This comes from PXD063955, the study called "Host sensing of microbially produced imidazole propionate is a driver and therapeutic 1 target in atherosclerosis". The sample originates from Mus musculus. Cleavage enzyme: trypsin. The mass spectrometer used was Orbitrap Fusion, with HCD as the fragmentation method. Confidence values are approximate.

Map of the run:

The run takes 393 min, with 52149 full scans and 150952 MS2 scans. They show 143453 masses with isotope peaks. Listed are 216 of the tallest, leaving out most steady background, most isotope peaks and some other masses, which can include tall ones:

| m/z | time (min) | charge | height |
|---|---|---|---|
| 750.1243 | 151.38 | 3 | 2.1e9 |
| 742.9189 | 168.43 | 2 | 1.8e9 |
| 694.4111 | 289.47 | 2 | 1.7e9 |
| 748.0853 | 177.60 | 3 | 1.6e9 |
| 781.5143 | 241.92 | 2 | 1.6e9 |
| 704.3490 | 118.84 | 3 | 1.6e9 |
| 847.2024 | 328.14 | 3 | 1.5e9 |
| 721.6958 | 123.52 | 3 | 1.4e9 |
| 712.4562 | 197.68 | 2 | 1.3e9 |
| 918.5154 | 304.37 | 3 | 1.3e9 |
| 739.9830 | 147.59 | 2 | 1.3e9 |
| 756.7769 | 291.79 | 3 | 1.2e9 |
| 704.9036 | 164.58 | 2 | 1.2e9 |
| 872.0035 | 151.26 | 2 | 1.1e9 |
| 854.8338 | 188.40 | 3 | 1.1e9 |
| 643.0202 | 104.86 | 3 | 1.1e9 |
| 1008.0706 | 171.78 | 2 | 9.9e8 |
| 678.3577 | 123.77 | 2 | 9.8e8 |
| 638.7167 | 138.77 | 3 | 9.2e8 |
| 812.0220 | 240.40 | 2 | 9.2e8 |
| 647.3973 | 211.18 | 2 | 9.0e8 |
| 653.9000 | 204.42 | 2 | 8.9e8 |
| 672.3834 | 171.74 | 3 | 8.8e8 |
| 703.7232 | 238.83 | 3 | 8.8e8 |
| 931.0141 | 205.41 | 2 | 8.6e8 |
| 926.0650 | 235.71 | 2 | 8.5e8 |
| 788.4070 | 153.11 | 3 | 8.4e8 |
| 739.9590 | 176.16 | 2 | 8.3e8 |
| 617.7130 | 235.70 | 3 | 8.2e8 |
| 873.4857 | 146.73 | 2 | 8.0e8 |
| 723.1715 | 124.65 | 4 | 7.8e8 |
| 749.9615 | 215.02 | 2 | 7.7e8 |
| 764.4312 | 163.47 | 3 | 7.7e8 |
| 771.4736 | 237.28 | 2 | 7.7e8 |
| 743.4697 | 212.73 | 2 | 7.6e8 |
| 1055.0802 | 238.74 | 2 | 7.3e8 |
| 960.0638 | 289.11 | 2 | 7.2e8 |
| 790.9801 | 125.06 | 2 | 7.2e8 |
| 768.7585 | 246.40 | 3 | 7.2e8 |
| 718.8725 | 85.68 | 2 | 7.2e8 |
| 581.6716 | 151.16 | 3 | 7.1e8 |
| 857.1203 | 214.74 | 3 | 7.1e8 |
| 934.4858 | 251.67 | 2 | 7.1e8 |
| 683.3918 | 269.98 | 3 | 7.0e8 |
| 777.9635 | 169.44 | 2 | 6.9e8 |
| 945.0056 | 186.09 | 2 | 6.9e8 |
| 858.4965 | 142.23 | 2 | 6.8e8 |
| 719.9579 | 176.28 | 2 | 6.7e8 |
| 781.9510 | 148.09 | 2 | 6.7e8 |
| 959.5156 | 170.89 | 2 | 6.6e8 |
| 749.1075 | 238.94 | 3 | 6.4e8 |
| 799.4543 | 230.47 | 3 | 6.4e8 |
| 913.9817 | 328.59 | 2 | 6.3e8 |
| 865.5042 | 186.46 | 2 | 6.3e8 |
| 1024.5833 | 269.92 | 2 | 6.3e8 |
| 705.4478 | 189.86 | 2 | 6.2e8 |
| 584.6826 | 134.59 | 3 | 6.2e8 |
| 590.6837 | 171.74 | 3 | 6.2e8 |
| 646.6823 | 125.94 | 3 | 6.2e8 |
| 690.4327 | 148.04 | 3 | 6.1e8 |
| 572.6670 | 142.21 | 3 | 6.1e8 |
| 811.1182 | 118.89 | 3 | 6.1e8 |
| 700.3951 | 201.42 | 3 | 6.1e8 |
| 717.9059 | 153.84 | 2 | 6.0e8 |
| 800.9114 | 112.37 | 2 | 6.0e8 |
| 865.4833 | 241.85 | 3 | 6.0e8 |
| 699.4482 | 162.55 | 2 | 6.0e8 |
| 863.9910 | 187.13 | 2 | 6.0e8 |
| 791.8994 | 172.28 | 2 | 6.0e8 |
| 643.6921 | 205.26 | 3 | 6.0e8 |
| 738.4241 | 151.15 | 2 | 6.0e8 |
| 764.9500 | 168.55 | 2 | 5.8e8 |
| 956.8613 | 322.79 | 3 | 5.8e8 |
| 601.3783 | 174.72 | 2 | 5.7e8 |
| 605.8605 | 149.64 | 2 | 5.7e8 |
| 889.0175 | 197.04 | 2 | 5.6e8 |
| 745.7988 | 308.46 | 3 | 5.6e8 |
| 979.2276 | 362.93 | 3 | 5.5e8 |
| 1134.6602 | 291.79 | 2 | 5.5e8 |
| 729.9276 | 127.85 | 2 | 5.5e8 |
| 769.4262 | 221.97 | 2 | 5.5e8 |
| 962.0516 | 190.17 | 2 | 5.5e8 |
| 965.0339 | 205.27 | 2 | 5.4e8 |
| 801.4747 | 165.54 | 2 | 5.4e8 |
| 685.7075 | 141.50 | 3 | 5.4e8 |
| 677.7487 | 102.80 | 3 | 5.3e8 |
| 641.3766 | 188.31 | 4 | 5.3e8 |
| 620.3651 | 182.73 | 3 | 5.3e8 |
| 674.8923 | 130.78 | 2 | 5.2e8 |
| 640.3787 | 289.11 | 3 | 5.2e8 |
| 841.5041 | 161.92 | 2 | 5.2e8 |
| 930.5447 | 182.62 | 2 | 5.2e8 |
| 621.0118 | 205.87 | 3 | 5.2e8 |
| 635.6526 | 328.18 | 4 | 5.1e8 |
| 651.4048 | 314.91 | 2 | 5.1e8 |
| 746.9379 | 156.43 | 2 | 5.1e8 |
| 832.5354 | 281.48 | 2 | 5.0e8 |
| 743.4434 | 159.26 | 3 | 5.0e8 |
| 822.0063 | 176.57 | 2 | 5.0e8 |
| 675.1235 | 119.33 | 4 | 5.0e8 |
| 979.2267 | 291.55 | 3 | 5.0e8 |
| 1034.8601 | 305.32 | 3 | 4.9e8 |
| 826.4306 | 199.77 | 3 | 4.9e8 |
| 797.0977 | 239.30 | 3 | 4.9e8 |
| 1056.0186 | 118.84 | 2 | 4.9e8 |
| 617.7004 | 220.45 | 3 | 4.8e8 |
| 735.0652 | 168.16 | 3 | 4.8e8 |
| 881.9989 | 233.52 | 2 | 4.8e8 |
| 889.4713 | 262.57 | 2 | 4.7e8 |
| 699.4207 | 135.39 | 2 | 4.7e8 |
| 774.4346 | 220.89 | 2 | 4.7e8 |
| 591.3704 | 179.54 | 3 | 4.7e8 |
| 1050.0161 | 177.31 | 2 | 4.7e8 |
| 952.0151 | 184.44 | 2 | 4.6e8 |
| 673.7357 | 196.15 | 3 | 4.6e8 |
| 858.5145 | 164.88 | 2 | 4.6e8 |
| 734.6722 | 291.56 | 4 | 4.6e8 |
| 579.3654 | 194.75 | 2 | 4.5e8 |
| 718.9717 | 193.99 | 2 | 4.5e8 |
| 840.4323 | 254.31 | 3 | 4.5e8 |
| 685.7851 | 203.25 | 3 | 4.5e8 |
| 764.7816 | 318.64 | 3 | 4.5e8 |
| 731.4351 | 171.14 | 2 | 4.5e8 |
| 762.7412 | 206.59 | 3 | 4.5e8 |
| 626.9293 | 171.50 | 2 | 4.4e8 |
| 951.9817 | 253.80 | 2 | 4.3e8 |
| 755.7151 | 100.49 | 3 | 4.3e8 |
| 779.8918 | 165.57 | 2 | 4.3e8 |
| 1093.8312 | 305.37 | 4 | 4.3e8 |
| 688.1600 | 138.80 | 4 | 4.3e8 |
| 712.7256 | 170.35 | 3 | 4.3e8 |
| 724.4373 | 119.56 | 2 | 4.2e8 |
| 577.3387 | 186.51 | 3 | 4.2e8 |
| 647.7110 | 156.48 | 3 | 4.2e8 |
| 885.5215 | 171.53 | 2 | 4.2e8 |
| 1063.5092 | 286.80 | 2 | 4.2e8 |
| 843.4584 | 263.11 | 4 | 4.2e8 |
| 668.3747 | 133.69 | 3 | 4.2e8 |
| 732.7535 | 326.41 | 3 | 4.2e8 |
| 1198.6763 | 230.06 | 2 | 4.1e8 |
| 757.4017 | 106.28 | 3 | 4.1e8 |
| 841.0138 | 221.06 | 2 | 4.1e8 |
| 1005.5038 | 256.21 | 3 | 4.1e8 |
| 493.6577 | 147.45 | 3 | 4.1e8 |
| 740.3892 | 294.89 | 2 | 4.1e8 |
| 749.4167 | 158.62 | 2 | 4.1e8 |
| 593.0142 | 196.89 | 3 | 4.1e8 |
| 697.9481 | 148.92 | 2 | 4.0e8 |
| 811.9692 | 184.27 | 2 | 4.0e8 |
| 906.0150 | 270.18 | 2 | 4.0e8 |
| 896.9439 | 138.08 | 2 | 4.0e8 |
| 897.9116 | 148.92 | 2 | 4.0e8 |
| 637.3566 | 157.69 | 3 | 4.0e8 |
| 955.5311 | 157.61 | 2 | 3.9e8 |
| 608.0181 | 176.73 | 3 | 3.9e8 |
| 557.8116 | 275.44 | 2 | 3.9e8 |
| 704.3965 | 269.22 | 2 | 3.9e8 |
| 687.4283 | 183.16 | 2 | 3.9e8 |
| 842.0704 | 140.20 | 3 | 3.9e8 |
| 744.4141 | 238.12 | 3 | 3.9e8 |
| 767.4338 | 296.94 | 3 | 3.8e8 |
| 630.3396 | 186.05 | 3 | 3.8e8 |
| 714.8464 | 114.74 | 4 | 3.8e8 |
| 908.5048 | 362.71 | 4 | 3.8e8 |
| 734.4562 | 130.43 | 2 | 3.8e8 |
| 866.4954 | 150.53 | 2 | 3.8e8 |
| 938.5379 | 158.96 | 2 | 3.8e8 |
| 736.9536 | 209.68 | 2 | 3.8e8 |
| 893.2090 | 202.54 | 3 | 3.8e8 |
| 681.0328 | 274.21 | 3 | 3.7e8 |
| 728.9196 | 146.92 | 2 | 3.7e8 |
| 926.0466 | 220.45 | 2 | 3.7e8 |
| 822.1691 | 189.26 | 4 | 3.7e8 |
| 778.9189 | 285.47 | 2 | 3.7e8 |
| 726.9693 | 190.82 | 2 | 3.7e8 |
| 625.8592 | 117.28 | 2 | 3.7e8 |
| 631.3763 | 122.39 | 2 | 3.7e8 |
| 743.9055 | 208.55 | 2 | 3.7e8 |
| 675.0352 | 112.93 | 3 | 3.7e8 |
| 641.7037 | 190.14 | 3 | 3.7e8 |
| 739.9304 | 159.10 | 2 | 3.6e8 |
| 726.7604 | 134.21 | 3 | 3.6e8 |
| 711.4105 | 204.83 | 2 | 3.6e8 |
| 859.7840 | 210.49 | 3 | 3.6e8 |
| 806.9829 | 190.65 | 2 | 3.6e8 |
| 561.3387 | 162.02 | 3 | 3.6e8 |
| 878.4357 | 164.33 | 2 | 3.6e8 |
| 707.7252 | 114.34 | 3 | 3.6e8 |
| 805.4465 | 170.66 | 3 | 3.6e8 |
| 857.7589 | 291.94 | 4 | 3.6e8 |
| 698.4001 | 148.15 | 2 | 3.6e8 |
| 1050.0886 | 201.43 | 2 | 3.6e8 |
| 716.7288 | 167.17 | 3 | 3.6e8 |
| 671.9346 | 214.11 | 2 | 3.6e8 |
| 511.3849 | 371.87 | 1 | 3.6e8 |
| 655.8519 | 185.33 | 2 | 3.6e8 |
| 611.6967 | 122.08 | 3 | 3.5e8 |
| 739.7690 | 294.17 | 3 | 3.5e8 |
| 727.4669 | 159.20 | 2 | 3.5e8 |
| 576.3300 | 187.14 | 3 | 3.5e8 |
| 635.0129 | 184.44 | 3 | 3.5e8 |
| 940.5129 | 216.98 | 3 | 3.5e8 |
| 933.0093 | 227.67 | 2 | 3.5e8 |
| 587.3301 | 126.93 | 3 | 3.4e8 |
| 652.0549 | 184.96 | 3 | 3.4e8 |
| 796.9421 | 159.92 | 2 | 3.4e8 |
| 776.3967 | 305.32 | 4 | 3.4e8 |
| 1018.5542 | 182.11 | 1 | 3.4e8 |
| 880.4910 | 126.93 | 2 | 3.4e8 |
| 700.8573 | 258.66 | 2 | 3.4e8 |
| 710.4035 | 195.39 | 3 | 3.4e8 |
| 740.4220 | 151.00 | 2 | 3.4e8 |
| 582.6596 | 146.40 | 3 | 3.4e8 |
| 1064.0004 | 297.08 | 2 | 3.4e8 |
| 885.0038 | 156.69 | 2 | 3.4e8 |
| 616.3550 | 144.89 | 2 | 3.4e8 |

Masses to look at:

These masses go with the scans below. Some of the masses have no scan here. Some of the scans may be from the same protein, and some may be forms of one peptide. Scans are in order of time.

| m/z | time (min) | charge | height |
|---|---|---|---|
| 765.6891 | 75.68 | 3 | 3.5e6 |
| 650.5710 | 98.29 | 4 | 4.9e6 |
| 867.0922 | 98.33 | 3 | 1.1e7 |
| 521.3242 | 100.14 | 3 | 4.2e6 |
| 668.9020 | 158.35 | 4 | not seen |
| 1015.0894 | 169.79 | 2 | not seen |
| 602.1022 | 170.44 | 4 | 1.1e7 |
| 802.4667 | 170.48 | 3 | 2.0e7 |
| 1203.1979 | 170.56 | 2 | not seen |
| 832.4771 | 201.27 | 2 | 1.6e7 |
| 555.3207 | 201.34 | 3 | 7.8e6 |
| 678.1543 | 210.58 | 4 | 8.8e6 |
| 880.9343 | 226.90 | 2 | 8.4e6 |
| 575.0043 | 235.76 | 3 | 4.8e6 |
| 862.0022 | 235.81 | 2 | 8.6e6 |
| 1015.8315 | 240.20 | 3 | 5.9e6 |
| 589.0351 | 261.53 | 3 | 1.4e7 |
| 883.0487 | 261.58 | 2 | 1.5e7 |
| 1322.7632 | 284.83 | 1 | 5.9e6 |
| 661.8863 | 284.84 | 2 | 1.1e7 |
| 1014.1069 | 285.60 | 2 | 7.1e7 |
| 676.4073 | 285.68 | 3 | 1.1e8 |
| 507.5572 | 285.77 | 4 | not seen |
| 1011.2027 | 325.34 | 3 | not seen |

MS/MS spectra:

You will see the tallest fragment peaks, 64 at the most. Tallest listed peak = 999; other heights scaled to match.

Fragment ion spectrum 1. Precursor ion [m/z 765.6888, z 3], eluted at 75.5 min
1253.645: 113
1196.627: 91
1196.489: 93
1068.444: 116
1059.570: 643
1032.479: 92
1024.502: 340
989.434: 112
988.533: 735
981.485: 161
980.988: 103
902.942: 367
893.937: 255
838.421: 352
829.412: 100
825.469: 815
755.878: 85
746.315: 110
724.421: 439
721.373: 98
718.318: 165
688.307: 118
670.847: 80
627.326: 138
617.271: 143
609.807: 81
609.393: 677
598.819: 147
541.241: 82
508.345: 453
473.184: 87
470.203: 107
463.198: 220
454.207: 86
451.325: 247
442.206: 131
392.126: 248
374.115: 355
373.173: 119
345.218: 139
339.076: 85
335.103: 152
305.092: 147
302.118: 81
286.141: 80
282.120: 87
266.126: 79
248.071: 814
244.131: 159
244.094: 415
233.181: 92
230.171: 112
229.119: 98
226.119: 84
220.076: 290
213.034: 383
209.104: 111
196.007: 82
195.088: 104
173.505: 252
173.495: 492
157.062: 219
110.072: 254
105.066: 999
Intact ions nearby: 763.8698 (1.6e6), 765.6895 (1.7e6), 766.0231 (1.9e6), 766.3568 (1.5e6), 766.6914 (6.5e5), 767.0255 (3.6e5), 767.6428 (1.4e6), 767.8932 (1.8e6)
What each peak is: 451.325: y1, 508.345: y2, 609.393: y3, 724.421: y4, 825.469: y5, 988.533: y6, 1059.570: y7, 1196.627: y8, 598.819: y8²⁺, 1253.645: y9, 627.326: y9²⁺, 670.847: y10²⁺, 721.373: y11²⁺, 838.421: y13²⁺, 902.942: y14²⁺, 980.988: y16²⁺, 1024.502: y17²⁺, 248.071: b2, 335.103: b3, 392.126: b4, 755.878: y12-H2O²⁺, 829.412: y13-H2O²⁺, 893.937: y14-H2O²⁺, 374.115: b4-H2O, 473.184: b5-H2O, 220.076: a2, 195.088: internal-GH, 209.104: internal-HA, 226.119: internal-SGV-H2O, 229.119: internal-VE, 244.131: internal-SGV, 266.126: internal-GHA, 282.120: internal-SGH, 286.141: internal-GVE, 305.092: internal-C[+57.0215]SG, 373.173: internal-SGVE, 110.072: imm H, 981.485: y16²⁺ iso1
Assignment: SC[+57.0215]SGVEFSTSGHAYTDTGK[+304.2071] - confident

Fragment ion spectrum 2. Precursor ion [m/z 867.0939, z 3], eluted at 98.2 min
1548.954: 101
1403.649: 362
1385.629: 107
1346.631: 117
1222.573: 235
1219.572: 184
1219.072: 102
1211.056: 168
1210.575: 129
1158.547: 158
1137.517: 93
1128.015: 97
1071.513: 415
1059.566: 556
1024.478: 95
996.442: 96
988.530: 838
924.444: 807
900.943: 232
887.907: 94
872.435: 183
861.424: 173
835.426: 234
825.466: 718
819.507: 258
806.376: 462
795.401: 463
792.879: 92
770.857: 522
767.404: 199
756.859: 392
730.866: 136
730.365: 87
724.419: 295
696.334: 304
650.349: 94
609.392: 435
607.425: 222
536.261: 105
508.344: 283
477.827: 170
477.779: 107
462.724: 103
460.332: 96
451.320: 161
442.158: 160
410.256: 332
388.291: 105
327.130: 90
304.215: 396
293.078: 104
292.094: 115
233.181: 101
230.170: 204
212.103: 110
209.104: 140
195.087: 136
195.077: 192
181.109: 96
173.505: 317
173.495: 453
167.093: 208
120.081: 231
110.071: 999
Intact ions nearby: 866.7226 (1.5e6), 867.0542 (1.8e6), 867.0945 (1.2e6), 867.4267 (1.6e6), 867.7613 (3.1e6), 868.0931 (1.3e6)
Compared with scan 1, this peptide measures about 304.22 Da heavier. Shared peaks include that scan's y1, y2, y3, y4, y5, y6 and y7. Moved by the same mass: that scan's b4 to 696.334.
What each peak is: 451.320: y1, 508.344: y2, 609.392: y3, 724.419: y4, 825.466: y5, 988.530: y6, 1059.566: y7, 696.334: b4, 795.401: b5, 924.444: b6, 1071.513: b7, 1158.547: b8, 1346.631: b10, 1403.649: b11, 770.857: b12²⁺, 806.376: b13²⁺, 887.907: b14²⁺, 1385.629: b11-H2O, 767.404: a5, 861.424: prec-NH3³⁺, 167.093: internal-GH-CO, 181.109: internal-HA-CO, 195.087: internal-GH, 209.104: internal-HA, 110.071: imm H, 120.081: imm F
Assignment: [+304.2071]-SC[+57.0215]SGVEFSTSGHAYTDTGK[+304.2071] - confident

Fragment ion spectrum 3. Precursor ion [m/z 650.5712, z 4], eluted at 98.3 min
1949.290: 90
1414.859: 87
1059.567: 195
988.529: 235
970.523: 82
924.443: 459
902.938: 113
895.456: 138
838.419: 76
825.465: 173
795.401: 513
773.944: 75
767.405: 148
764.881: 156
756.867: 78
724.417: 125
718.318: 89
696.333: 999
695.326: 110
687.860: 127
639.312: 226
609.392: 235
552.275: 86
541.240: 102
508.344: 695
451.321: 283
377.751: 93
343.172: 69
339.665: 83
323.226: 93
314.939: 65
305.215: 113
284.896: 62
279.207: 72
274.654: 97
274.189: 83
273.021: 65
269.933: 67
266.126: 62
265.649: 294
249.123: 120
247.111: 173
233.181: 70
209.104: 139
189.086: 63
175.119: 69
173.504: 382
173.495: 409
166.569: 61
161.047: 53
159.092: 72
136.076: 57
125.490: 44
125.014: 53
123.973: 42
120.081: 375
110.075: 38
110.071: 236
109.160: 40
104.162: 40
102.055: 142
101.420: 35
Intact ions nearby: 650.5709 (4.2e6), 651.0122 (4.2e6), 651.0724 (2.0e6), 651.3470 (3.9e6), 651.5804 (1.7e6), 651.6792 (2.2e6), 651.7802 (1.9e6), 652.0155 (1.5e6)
Same neutral mass as scan 2, in a different charge state and at about the same time. The peaks in common include scan 2's b6, y1, y2, y3, y4, y5, y6 and y7.
What each peak is: 451.321: y1, 508.344: y2, 609.392: y3, 724.417: y4, 825.465: y5, 988.529: y6, 1059.567: y7, 764.881: y12²⁺, 838.419: y13²⁺, 902.938: y14²⁺, 552.275: b2, 639.312: b3, 696.333: b4, 795.401: b5, 924.443: b6, 970.523: y6-H2O, 767.405: a5, 189.086: internal-ST, 209.104: internal-HA, 266.126: internal-GHA, 102.055: imm E, 110.071: imm H, 120.081: imm F, 136.076: imm Y, 305.215: tag ion
Assignment: [+304.2071]-SC[+57.0215]SGVEFSTSGHAYTDTGK[+304.2071] - confident

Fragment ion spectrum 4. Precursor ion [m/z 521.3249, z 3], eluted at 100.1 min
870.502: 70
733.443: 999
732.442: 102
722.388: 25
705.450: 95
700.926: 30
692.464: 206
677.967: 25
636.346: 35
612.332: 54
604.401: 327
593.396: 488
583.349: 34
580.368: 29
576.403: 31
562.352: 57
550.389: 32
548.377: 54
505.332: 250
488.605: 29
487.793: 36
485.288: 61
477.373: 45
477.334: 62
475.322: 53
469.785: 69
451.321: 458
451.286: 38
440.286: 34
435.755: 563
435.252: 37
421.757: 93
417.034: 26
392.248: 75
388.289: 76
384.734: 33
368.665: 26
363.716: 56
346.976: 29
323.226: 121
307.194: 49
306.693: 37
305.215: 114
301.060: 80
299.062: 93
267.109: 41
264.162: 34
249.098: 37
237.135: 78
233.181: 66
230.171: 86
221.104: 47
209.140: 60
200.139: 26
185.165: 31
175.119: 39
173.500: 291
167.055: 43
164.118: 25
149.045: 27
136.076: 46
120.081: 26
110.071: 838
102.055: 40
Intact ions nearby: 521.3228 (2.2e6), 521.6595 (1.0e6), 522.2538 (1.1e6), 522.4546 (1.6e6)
What each peak is: 451.321: y1, 593.396: y3, 692.464: y4, 392.248: b1, 505.332: b2, 604.401: b3, 733.443: b4, 870.502: b5, 435.755: b5²⁺, 485.288: b6²⁺, 477.334: a2, 576.403: a3, 705.450: a4, 209.140: internal-HV-CO, 237.135: internal-HV, 249.098: internal-EH-H2O, 267.109: internal-EH, 102.055: imm E, 110.071: imm H, 305.215: tag ion
Assignment: [+304.2071]-SIVEHVAAK[+304.2071] - confident

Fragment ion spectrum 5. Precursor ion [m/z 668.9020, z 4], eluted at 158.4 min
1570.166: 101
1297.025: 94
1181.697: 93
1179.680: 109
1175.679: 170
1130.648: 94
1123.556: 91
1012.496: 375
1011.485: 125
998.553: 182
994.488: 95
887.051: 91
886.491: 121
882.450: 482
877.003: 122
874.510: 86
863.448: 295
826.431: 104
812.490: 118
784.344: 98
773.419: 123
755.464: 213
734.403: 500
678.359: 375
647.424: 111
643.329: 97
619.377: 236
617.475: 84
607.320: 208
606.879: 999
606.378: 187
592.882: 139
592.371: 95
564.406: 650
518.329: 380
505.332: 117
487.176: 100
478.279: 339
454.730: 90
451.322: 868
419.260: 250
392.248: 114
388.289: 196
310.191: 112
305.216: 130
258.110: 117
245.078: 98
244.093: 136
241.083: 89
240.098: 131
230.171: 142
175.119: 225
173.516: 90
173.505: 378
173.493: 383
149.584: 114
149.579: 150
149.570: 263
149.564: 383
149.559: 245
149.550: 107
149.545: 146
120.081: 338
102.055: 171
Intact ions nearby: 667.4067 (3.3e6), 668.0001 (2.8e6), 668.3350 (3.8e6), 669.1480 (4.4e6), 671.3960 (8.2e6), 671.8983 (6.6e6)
What each peak is: 451.322: y1, 564.406: y2, 392.248: b1, 505.332: b2, 592.371: b3, 606.879: b6²⁺, 755.464: b9²⁺, 812.490: b10²⁺, 877.003: b11²⁺, 998.553: b13²⁺, 102.055: imm E, 305.216: tag ion
Assignment: [+304.2071]-SLSSTK[+304.2071]PTVNEQDLLK[+304.2071] - probable
Probably mixed in: [+304.2071]-NVTDEQEGFAEGFVR, charge 3, m/z 668.00; its peaks: 175.119: y1, 478.279: y4, 518.329: b2, 607.320: y5, 619.377: b3, 678.359: y6, 734.403: b4, 863.448: b5, 882.450: y8

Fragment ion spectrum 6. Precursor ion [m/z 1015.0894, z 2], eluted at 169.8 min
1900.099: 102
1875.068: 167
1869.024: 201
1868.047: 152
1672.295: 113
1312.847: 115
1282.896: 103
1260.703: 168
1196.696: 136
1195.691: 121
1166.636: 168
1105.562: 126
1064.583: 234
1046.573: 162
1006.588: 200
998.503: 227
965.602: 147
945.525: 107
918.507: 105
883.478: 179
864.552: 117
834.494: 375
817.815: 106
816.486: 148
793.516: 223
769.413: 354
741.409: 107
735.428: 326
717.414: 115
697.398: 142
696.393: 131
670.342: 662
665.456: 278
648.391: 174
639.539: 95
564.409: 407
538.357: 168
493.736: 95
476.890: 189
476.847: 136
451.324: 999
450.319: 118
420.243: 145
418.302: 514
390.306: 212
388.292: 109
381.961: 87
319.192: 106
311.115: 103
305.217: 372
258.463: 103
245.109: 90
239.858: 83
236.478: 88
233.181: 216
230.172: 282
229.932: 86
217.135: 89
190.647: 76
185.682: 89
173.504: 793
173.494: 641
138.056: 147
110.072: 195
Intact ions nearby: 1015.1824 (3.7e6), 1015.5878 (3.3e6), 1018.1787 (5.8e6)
What each peak is: 451.324: y1, 564.409: y2, 665.456: y3, 793.516: y4, 864.552: y5, 965.602: y6, 1195.691: y8, 418.302: b1, 648.391: b3, 735.428: b4, 834.494: b5, 1064.583: b7, 717.414: b4-H2O, 816.486: b5-H2O, 1046.573: b7-H2O, 390.306: a1, 1006.588: prec-NH3²⁺, 305.217: tag ion, 1196.696: y8 iso1
Assignment: [+304.2071]-ITESVTETAQTIK[+304.2071] - confident

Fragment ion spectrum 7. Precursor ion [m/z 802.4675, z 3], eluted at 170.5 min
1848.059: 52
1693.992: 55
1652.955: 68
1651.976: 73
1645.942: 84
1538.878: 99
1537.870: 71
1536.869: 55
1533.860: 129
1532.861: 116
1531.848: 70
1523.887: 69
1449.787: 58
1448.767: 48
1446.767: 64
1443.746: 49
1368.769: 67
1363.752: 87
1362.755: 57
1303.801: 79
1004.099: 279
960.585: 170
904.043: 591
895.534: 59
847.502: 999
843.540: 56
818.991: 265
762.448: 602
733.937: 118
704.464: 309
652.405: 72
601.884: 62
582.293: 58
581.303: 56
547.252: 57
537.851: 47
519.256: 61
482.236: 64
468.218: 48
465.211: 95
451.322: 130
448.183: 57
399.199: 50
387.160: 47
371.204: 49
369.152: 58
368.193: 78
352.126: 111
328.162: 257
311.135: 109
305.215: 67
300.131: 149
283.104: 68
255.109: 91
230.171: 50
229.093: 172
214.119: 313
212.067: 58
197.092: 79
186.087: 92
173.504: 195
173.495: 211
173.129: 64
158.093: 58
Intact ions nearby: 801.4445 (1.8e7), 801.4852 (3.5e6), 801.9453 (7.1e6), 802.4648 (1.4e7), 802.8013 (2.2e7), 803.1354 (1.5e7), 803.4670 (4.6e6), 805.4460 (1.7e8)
What each peak is: 451.322: y1, 704.464: y4, 537.851: y7²⁺, 601.884: y8²⁺, 1303.801: y9, 652.405: y9²⁺, 733.937: y10²⁺, 1523.887: y11, 762.448: y11²⁺, 818.991: y12²⁺, 1693.992: y13, 847.502: y13²⁺, 904.043: y14²⁺, 960.585: y15²⁺, 1004.099: y16²⁺, 214.119: b2, 328.162: b3, 399.199: b4, 843.540: y5-NH3, 895.534: y14-NH3²⁺, 197.092: b2-NH3, 311.135: b3-NH3, 468.218: b5-H2O, 581.303: b6-H2O, 582.293: b6-NH3, 371.204: a4, 158.093: internal-NA-CO, 186.087: internal-NA, 229.093: internal-NN, 300.131: internal-NNA, 387.160: internal-NNAS, 305.215: tag ion
Assignment: VNNASLIGLGYTQTLRPGVK[+304.2071] - confident

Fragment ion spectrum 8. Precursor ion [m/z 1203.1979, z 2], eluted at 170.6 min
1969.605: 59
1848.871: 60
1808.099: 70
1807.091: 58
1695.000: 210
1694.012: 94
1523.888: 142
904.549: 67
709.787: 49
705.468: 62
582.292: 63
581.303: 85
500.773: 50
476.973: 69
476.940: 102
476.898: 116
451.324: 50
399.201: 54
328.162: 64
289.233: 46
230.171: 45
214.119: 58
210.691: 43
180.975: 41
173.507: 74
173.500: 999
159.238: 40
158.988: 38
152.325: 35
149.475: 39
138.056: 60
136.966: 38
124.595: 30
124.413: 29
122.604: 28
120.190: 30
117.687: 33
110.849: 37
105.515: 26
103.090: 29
Same neutral mass as scan 7, in a different charge state and at about the same time. Shared peaks include scan 7's b2, b3, b4, y1, y11 and y13.
What each peak is: 451.324: y1, 1523.888: y11, 1694.012: y13, 1807.091: y14, 214.119: b2, 328.162: b3, 399.201: b4, 581.303: b6-H2O, 582.292: b6-NH3, 1808.099: y14 iso1
Assignment: VNNASLIGLGYTQTLRPGVK[+304.2071] - probable

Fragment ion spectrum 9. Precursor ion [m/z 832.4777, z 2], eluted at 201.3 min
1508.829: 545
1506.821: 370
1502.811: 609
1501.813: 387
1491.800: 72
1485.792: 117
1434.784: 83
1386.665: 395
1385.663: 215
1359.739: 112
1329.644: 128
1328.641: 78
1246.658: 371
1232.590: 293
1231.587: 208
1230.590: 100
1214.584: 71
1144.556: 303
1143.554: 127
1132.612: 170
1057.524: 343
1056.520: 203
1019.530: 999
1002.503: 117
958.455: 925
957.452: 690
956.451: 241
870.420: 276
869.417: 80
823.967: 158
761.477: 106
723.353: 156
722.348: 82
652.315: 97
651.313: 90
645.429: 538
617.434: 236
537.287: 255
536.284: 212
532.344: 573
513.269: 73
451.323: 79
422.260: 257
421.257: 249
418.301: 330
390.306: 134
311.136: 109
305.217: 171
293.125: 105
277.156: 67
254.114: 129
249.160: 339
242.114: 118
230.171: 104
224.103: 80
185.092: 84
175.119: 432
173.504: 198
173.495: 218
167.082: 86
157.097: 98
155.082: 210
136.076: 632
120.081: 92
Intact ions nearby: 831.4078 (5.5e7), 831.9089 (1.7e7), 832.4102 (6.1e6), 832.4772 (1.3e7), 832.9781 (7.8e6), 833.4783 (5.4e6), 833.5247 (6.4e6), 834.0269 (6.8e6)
What each peak is: 175.119: y1, 1019.530: y9, 1132.612: y10, 1246.658: y11, 418.301: b1, 532.344: b2, 645.429: b3, 1002.503: y9-NH3, 390.306: a1, 617.434: a3, 823.967: prec-NH3²⁺, 513.269: internal-PTTNV, 120.081: imm F, 305.217: tag ion
Assignment: [+304.2071]-LNIPTTNVFANR - probable

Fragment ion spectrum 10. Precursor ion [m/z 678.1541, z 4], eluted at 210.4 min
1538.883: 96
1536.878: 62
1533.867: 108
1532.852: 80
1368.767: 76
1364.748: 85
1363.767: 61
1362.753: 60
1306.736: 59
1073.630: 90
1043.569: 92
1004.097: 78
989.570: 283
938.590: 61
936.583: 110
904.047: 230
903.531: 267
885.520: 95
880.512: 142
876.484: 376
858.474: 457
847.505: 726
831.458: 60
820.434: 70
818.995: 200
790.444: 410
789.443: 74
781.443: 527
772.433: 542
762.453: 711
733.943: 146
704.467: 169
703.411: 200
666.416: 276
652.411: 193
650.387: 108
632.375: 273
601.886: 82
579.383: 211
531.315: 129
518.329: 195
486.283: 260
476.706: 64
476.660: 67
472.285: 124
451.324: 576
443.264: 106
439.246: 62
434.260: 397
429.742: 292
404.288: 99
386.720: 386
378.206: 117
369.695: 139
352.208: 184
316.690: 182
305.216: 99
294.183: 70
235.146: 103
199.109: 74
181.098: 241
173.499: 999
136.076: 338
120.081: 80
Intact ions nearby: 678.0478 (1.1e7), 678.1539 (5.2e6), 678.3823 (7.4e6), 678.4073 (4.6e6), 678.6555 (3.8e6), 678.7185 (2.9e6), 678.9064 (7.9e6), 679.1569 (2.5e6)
Against scan 8, the neutral mass is about 304.21 Da heavier. The peaks in common include that scan's y1. Shifted by that mass: scan 8's b2 to 518.329, b3 to 632.375, b4 to 703.411.
What each peak is: 451.324: y1, 704.467: y4, 601.886: y8²⁺, 652.411: y9²⁺, 733.943: y10²⁺, 762.453: y11²⁺, 818.995: y12²⁺, 847.505: y13²⁺, 904.047: y14²⁺, 1004.097: y16²⁺, 404.288: b1, 518.329: b2, 632.375: b3, 703.411: b4, 790.444: b5, 903.531: b6, 1073.630: b8, 772.433: b5-H2O, 885.520: b6-H2O, 136.076: imm Y, 305.216: tag ion
Assignment: [+304.2071]-VNNASLIGLGYTQTLRPGVK[+304.2071] - confident
Probably mixed in: [+304.2071]-EPFPTIYVDSQK[+304.2071], charge 3, m/z 678.05; its peaks: 531.315: b2, 579.383: y2, 666.416: y3, 781.443: y4, 876.484: b5, 880.512: y5, 989.570: b6

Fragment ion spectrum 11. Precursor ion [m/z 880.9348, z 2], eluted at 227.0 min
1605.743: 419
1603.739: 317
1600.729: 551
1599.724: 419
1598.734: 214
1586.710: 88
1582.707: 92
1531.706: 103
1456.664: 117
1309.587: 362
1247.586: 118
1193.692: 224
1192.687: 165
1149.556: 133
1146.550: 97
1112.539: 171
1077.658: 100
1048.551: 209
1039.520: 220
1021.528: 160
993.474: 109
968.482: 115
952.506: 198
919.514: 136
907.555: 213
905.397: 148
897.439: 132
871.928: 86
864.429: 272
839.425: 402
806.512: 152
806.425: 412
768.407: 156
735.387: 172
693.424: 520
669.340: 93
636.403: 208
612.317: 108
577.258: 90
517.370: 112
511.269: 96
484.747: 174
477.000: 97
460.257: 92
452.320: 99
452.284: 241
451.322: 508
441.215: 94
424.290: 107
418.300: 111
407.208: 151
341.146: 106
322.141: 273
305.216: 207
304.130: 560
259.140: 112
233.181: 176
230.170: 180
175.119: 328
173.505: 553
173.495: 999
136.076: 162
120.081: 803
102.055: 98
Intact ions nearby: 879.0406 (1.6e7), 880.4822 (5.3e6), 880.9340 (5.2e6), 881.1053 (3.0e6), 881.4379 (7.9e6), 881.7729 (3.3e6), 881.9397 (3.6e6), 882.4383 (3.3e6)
What each peak is: 175.119: y1, 407.208: y3, 864.429: y8, 993.474: y9, 1149.556: y11, 1309.587: y12, 452.284: b1, 612.317: b2, 669.340: b3, 768.407: b4, 897.439: b5, 968.482: b6, 1039.520: b7, 259.140: y2-NH3, 1021.528: b7-H2O, 424.290: a1, 871.928: prec-H2O²⁺, 102.055: imm E, 120.081: imm F, 305.216: tag ion
Assignment: [+304.2071]-FC[+57.0215]GVEAAVSEMTR - confident
Probably mixed in: [+304.2071]-ETEAALEFAQTQLAEQGEESR, charge 3, m/z 881.10; its peaks: 577.258: y5, 735.387: b4, 806.425: b5, 905.397: y8, 1048.551: b7, 1247.586: y11

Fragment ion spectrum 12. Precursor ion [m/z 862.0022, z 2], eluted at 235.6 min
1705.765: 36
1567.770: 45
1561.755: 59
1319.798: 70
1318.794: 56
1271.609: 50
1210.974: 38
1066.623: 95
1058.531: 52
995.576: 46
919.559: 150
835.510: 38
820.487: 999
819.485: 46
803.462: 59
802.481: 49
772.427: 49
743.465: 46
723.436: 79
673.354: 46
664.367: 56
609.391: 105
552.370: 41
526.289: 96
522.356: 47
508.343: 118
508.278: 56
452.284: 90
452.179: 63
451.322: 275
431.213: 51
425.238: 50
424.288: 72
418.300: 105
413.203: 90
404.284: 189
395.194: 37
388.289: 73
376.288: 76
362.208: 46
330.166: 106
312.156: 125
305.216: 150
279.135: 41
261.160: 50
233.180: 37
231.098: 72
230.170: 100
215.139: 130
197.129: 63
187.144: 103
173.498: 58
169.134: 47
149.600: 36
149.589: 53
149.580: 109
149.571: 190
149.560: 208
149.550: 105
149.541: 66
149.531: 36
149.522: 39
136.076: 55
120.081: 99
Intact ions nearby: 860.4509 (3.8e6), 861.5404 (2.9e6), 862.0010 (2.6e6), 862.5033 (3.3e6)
What each peak is: 451.322: y1, 508.343: y2, 609.391: y3, 723.436: y4, 820.487: y5, 919.559: y6, 1066.623: y7, 215.139: b2, 802.481: y5-H2O, 803.462: y5-NH3, 197.129: b2-H2O, 425.238: b4-H2O, 526.289: b5-H2O, 187.144: a2, 261.160: internal-IF, 312.156: internal-TLD-H2O, 330.166: internal-TLD, 362.208: internal-TIF, 431.213: internal-TLDT, 120.081: imm F, 305.216: tag ion
Assignment: LTLDTIFVPNTGK[+304.2071] - probable or LTDLTIFVPNTGK[+304.2071] - unlikely

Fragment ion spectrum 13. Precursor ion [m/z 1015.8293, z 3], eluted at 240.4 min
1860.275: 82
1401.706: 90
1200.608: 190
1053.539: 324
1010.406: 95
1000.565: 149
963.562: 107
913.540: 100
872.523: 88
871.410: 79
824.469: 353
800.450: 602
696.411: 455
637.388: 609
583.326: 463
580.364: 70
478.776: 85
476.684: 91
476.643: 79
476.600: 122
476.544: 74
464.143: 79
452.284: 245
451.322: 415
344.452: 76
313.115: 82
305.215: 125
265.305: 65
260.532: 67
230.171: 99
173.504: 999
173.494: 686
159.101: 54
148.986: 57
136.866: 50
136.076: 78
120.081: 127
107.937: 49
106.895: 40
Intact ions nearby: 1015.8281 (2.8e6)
What each peak is: no assignments
Assignment: unassigned

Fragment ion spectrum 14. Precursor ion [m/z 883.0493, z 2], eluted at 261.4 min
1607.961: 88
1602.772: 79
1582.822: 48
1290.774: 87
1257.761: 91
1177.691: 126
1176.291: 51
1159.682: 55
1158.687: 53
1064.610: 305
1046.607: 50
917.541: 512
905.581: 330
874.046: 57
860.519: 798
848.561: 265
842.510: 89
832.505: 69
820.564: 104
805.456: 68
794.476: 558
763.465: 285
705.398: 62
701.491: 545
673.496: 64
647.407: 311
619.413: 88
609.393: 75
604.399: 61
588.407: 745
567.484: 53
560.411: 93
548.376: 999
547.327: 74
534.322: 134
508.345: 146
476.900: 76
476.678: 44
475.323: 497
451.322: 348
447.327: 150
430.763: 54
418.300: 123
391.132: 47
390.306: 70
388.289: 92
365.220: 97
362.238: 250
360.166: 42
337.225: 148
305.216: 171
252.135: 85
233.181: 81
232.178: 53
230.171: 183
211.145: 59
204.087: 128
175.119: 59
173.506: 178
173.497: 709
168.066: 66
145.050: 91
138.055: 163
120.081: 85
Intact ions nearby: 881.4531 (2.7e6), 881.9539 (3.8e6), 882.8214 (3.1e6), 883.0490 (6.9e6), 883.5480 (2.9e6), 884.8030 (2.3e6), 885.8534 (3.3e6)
What each peak is: 451.322: y1, 508.345: y2, 609.393: y3, 763.465: y5, 860.519: y6, 430.763: y6²⁺, 917.541: y7, 1064.610: y8, 1177.691: y9, 1290.774: y10, 362.238: b1, 475.323: b2, 588.407: b3, 701.491: b4, 848.561: b5, 905.581: b6, 1257.761: b10, 842.510: y6-H2O, 1046.607: y8-H2O, 1159.682: y9-H2O, 447.327: a2, 560.411: a3, 673.496: a4, 820.564: a5, 874.046: prec-H2O²⁺, 252.135: internal-GPP, 120.081: imm F, 305.216: tag ion
Assignment: [+304.2071]-GILLFGPPGTGK[+304.2071] - confident

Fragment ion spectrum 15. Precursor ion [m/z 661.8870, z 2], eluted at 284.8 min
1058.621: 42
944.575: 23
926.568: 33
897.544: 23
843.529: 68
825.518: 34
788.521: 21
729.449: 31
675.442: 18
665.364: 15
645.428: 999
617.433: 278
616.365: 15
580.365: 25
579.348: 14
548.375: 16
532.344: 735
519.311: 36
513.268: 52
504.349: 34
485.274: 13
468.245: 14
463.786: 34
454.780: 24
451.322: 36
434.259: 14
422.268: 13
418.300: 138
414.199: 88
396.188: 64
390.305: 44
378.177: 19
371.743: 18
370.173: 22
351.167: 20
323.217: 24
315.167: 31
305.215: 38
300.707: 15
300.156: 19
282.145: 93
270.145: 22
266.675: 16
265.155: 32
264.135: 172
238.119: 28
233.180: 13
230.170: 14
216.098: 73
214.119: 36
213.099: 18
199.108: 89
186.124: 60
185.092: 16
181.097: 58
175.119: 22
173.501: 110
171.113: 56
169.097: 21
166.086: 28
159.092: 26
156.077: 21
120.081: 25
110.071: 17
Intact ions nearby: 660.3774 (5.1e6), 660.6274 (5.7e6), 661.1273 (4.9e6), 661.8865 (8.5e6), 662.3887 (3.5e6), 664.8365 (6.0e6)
Relative to scan 9, the neutral mass is about 341.18 Da lighter. Shared peaks include that scan's b1, b2 and b3.
What each peak is: 166.086: y1, 265.155: y2, 418.300: b1, 532.344: b2, 645.428: b3, 843.529: b5, 944.575: b6, 1058.621: b7, 825.518: b5-H2O, 926.568: b6-H2O, 390.305: a1, 504.349: a2, 617.433: a3, 171.113: internal-PT-CO, 181.097: internal-PT-H2O, 186.124: internal-NV-CO, 199.108: internal-PT, 214.119: internal-NV, 216.098: internal-TN, 282.145: internal-PTT-H2O, 300.156: internal-PTT, 315.167: internal-TNV, 414.199: internal-PTTN, 513.268: internal-PTTNV, 120.081: imm F, 305.215: tag ion
Assignment: [+304.2071]-LNIPTTNVF - confident

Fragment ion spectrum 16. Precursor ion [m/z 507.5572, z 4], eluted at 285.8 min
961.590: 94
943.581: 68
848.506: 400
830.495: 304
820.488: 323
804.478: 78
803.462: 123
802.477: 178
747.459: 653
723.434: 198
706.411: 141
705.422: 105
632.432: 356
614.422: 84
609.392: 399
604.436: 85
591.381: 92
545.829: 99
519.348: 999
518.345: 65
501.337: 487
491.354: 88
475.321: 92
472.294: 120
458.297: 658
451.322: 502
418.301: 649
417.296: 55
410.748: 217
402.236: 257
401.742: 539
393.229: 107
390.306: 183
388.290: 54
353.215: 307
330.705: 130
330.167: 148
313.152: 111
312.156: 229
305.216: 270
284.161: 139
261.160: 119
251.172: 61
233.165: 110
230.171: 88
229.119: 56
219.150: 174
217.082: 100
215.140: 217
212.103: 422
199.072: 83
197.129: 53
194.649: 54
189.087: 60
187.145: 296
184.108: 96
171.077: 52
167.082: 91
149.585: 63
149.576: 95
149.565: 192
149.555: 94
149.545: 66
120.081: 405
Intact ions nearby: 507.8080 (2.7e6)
Compared with scan 12, this peptide measures about 304.21 Da heavier. Shared peaks include that scan's y1, y3, y4 and y5. Moved by the same mass: that scan's b2 to 519.348.
What each peak is: 451.322: y1, 609.392: y3, 723.434: y4, 820.488: y5, 410.748: y5²⁺, 418.301: b1, 519.348: b2, 632.432: b3, 747.459: b4, 848.506: b5, 961.590: b6, 591.381: y3-H2O, 705.422: y4-H2O, 706.411: y4-NH3, 353.215: y4-H2O²⁺, 802.477: y5-H2O, 803.462: y5-NH3, 401.742: y5-H2O²⁺, 402.236: y5-NH3²⁺, 501.337: b2-H2O, 614.422: b3-H2O, 830.495: b5-H2O, 943.581: b6-H2O, 390.306: a1, 491.354: a2, 604.436: a3, 184.108: internal-PN-CO, 187.145: internal-TL-CO, 189.087: internal-DT-CO, 197.129: internal-VP, 199.072: internal-DT-H2O, 212.103: internal-PN, 215.140: internal-TL, 217.082: internal-DT, 229.119: internal-LD, 233.165: internal-IF-CO, 261.160: internal-IF, 312.156: internal-TLD-H2O, 313.152: internal-PNT, 330.167: internal-TLD, 120.081: imm F, 305.216: tag ion
Assignment: [+304.2071]-LTLDTIFVPNTGK[+304.2071] - confident

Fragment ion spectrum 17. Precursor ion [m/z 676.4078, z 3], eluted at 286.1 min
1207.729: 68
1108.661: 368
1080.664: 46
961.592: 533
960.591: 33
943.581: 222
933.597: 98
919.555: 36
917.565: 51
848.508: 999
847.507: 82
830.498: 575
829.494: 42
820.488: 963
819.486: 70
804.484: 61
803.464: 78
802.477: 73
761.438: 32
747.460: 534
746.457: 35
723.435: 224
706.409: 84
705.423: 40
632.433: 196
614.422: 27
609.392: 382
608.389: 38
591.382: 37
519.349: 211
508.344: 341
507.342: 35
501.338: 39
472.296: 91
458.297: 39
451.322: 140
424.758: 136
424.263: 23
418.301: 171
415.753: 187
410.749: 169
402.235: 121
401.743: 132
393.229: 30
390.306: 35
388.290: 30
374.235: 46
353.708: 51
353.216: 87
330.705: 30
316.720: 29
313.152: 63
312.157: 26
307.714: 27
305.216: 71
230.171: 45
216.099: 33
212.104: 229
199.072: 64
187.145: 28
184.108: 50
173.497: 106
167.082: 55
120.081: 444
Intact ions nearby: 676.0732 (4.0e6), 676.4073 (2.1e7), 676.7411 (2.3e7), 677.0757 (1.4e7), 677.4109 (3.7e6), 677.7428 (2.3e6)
Same neutral mass as scan 16, in a different charge state and at about the same time. The peaks in common include that scan's b4, b5, b6, y1, y3, y4, y5 and y5²⁺.
What each peak is: 451.322: y1, 508.344: y2, 609.392: y3, 723.435: y4, 820.488: y5, 410.749: y5²⁺, 919.555: y6, 418.301: b1, 519.349: b2, 632.433: b3, 747.460: b4, 848.508: b5, 961.592: b6, 1108.661: b7, 1207.729: b8, 591.382: y3-H2O, 705.423: y4-H2O, 706.409: y4-NH3, 353.216: y4-H2O²⁺, 353.708: y4-NH3²⁺, 802.477: y5-H2O, 803.464: y5-NH3, 401.743: y5-H2O²⁺, 402.235: y5-NH3²⁺, 501.338: b2-H2O, 614.422: b3-H2O, 830.498: b5-H2O, 943.581: b6-H2O, 390.306: a1, 933.597: a6, 1080.664: a7, 184.108: internal-PN-CO, 212.104: internal-PN, 216.099: internal-NT, 313.152: internal-PNT, 120.081: imm F, 305.216: tag ion
Assignment: [+304.2071]-LTLDTIFVPNTGK[+304.2071] - confident

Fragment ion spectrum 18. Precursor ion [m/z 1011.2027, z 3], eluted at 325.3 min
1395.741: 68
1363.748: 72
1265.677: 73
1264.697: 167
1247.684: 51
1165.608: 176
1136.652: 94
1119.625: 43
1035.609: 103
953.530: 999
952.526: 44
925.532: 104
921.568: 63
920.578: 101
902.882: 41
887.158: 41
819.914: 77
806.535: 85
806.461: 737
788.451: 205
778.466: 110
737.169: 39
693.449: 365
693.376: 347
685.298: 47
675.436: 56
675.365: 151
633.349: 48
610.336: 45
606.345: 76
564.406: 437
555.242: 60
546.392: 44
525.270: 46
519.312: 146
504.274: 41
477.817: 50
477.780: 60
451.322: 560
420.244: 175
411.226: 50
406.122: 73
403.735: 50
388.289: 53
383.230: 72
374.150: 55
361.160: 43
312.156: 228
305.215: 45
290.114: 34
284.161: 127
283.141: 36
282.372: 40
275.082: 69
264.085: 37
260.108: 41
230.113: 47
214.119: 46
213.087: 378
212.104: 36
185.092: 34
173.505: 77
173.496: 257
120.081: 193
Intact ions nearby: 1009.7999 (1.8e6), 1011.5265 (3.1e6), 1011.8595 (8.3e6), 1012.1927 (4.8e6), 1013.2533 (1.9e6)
What each peak is: no assignments
Assignment: no reliable match
Some peaks fit a peptide that may have been co-isolated: [+304.2071]-DVSSLFPDVVNC[+57.0215]MQTDNLELK[+304.2071], charge 3, m/z 1011.53; its peaks: 451.322: y1, 519.312: b2, 564.406: y2, 606.345: b3, 693.376: b4, 693.449: y3, 806.461: b5, 806.535: y4, 920.578: y5, 953.530: b6, 1136.652: y7, 1165.608: b8, 1363.748: b10, 1395.741: y9

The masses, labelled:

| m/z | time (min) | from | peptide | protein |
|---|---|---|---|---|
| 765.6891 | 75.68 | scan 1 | SC[+57.0215]SGVEFSTSGHAYTDTGK[+304.2071] | Vdac3 |
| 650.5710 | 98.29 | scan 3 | [+304.2071]-SC[+57.0215]SGVEFSTSGHAYTDTGK[+304.2071] | Vdac3 |
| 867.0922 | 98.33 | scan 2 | [+304.2071]-SC[+57.0215]SGVEFSTSGHAYTDTGK[+304.2071] | Vdac3 |
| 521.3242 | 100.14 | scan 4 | [+304.2071]-SIVEHVAAK[+304.2071] | Psph |
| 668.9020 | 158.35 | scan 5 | [+304.2071]-SLSSTK[+304.2071]PTVNEQDLLK[+304.2071] | Vps4b |
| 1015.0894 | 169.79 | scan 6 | [+304.2071]-ITESVTETAQTIK[+304.2071] | Syap1 |
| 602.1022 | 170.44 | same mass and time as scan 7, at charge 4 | VNNASLIGLGYTQTLRPGVK[+304.2071] | Vdac3 |
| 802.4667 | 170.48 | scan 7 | VNNASLIGLGYTQTLRPGVK[+304.2071] | Vdac3 |
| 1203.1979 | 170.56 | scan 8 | VNNASLIGLGYTQTLRPGVK[+304.2071] | Vdac3 |
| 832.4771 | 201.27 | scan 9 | [+304.2071]-LNIPTTNVFANR | Psph |
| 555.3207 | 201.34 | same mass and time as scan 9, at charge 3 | [+304.2071]-LNIPTTNVFANR | Psph |
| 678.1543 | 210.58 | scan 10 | [+304.2071]-VNNASLIGLGYTQTLRPGVK[+304.2071] | Vdac3 |
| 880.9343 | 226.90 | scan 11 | [+304.2071]-FC[+57.0215]GVEAAVSEMTR | Psph |
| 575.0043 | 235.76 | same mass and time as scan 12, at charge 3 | LTLDTIFVPNTGK[+304.2071] | Vdac3 |
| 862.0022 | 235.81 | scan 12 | LTLDTIFVPNTGK[+304.2071] | Vdac3 |
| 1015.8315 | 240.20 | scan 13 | unassigned | - |
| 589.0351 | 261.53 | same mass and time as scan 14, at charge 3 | [+304.2071]-GILLFGPPGTGK[+304.2071] | Vps4b (or a close relative) |
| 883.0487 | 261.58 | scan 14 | [+304.2071]-GILLFGPPGTGK[+304.2071] | Vps4b (or a close relative) |
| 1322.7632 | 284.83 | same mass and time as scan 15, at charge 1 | [+304.2071]-LNIPTTNVF | Psph |
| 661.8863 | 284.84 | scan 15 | [+304.2071]-LNIPTTNVF | Psph |
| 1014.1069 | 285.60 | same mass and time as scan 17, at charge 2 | [+304.2071]-LTLDTIFVPNTGK[+304.2071] | Vdac3 |
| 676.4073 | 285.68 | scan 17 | [+304.2071]-LTLDTIFVPNTGK[+304.2071] | Vdac3 |
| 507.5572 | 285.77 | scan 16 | [+304.2071]-LTLDTIFVPNTGK[+304.2071] | Vdac3 |
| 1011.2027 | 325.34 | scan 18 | unassigned | - |

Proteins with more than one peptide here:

- Scans 1, 2, 3, 7, 8, 10, 12, 16 and 17: 3 peptides of Non-selective voltage-gated ion channel VDAC3 (Vdac3, Q60931). These scans cover residues 35-53, 97-109 and 237-256 of its 283 residues.
- Scans 4, 9, 11 and 15: 4 peptides of Phosphoserine phosphatase (Psph, Q99LS3). These scans cover residues 37-49 and 114-134 of its 225 residues.
- Scans 5 and 14: 2 peptides of Vacuolar protein sorting-associated protein 4B (Vps4b, P46467). These scans cover residues 169-180 and 417-432 of its 444 residues. 1 of the peptides could also come from a close relative.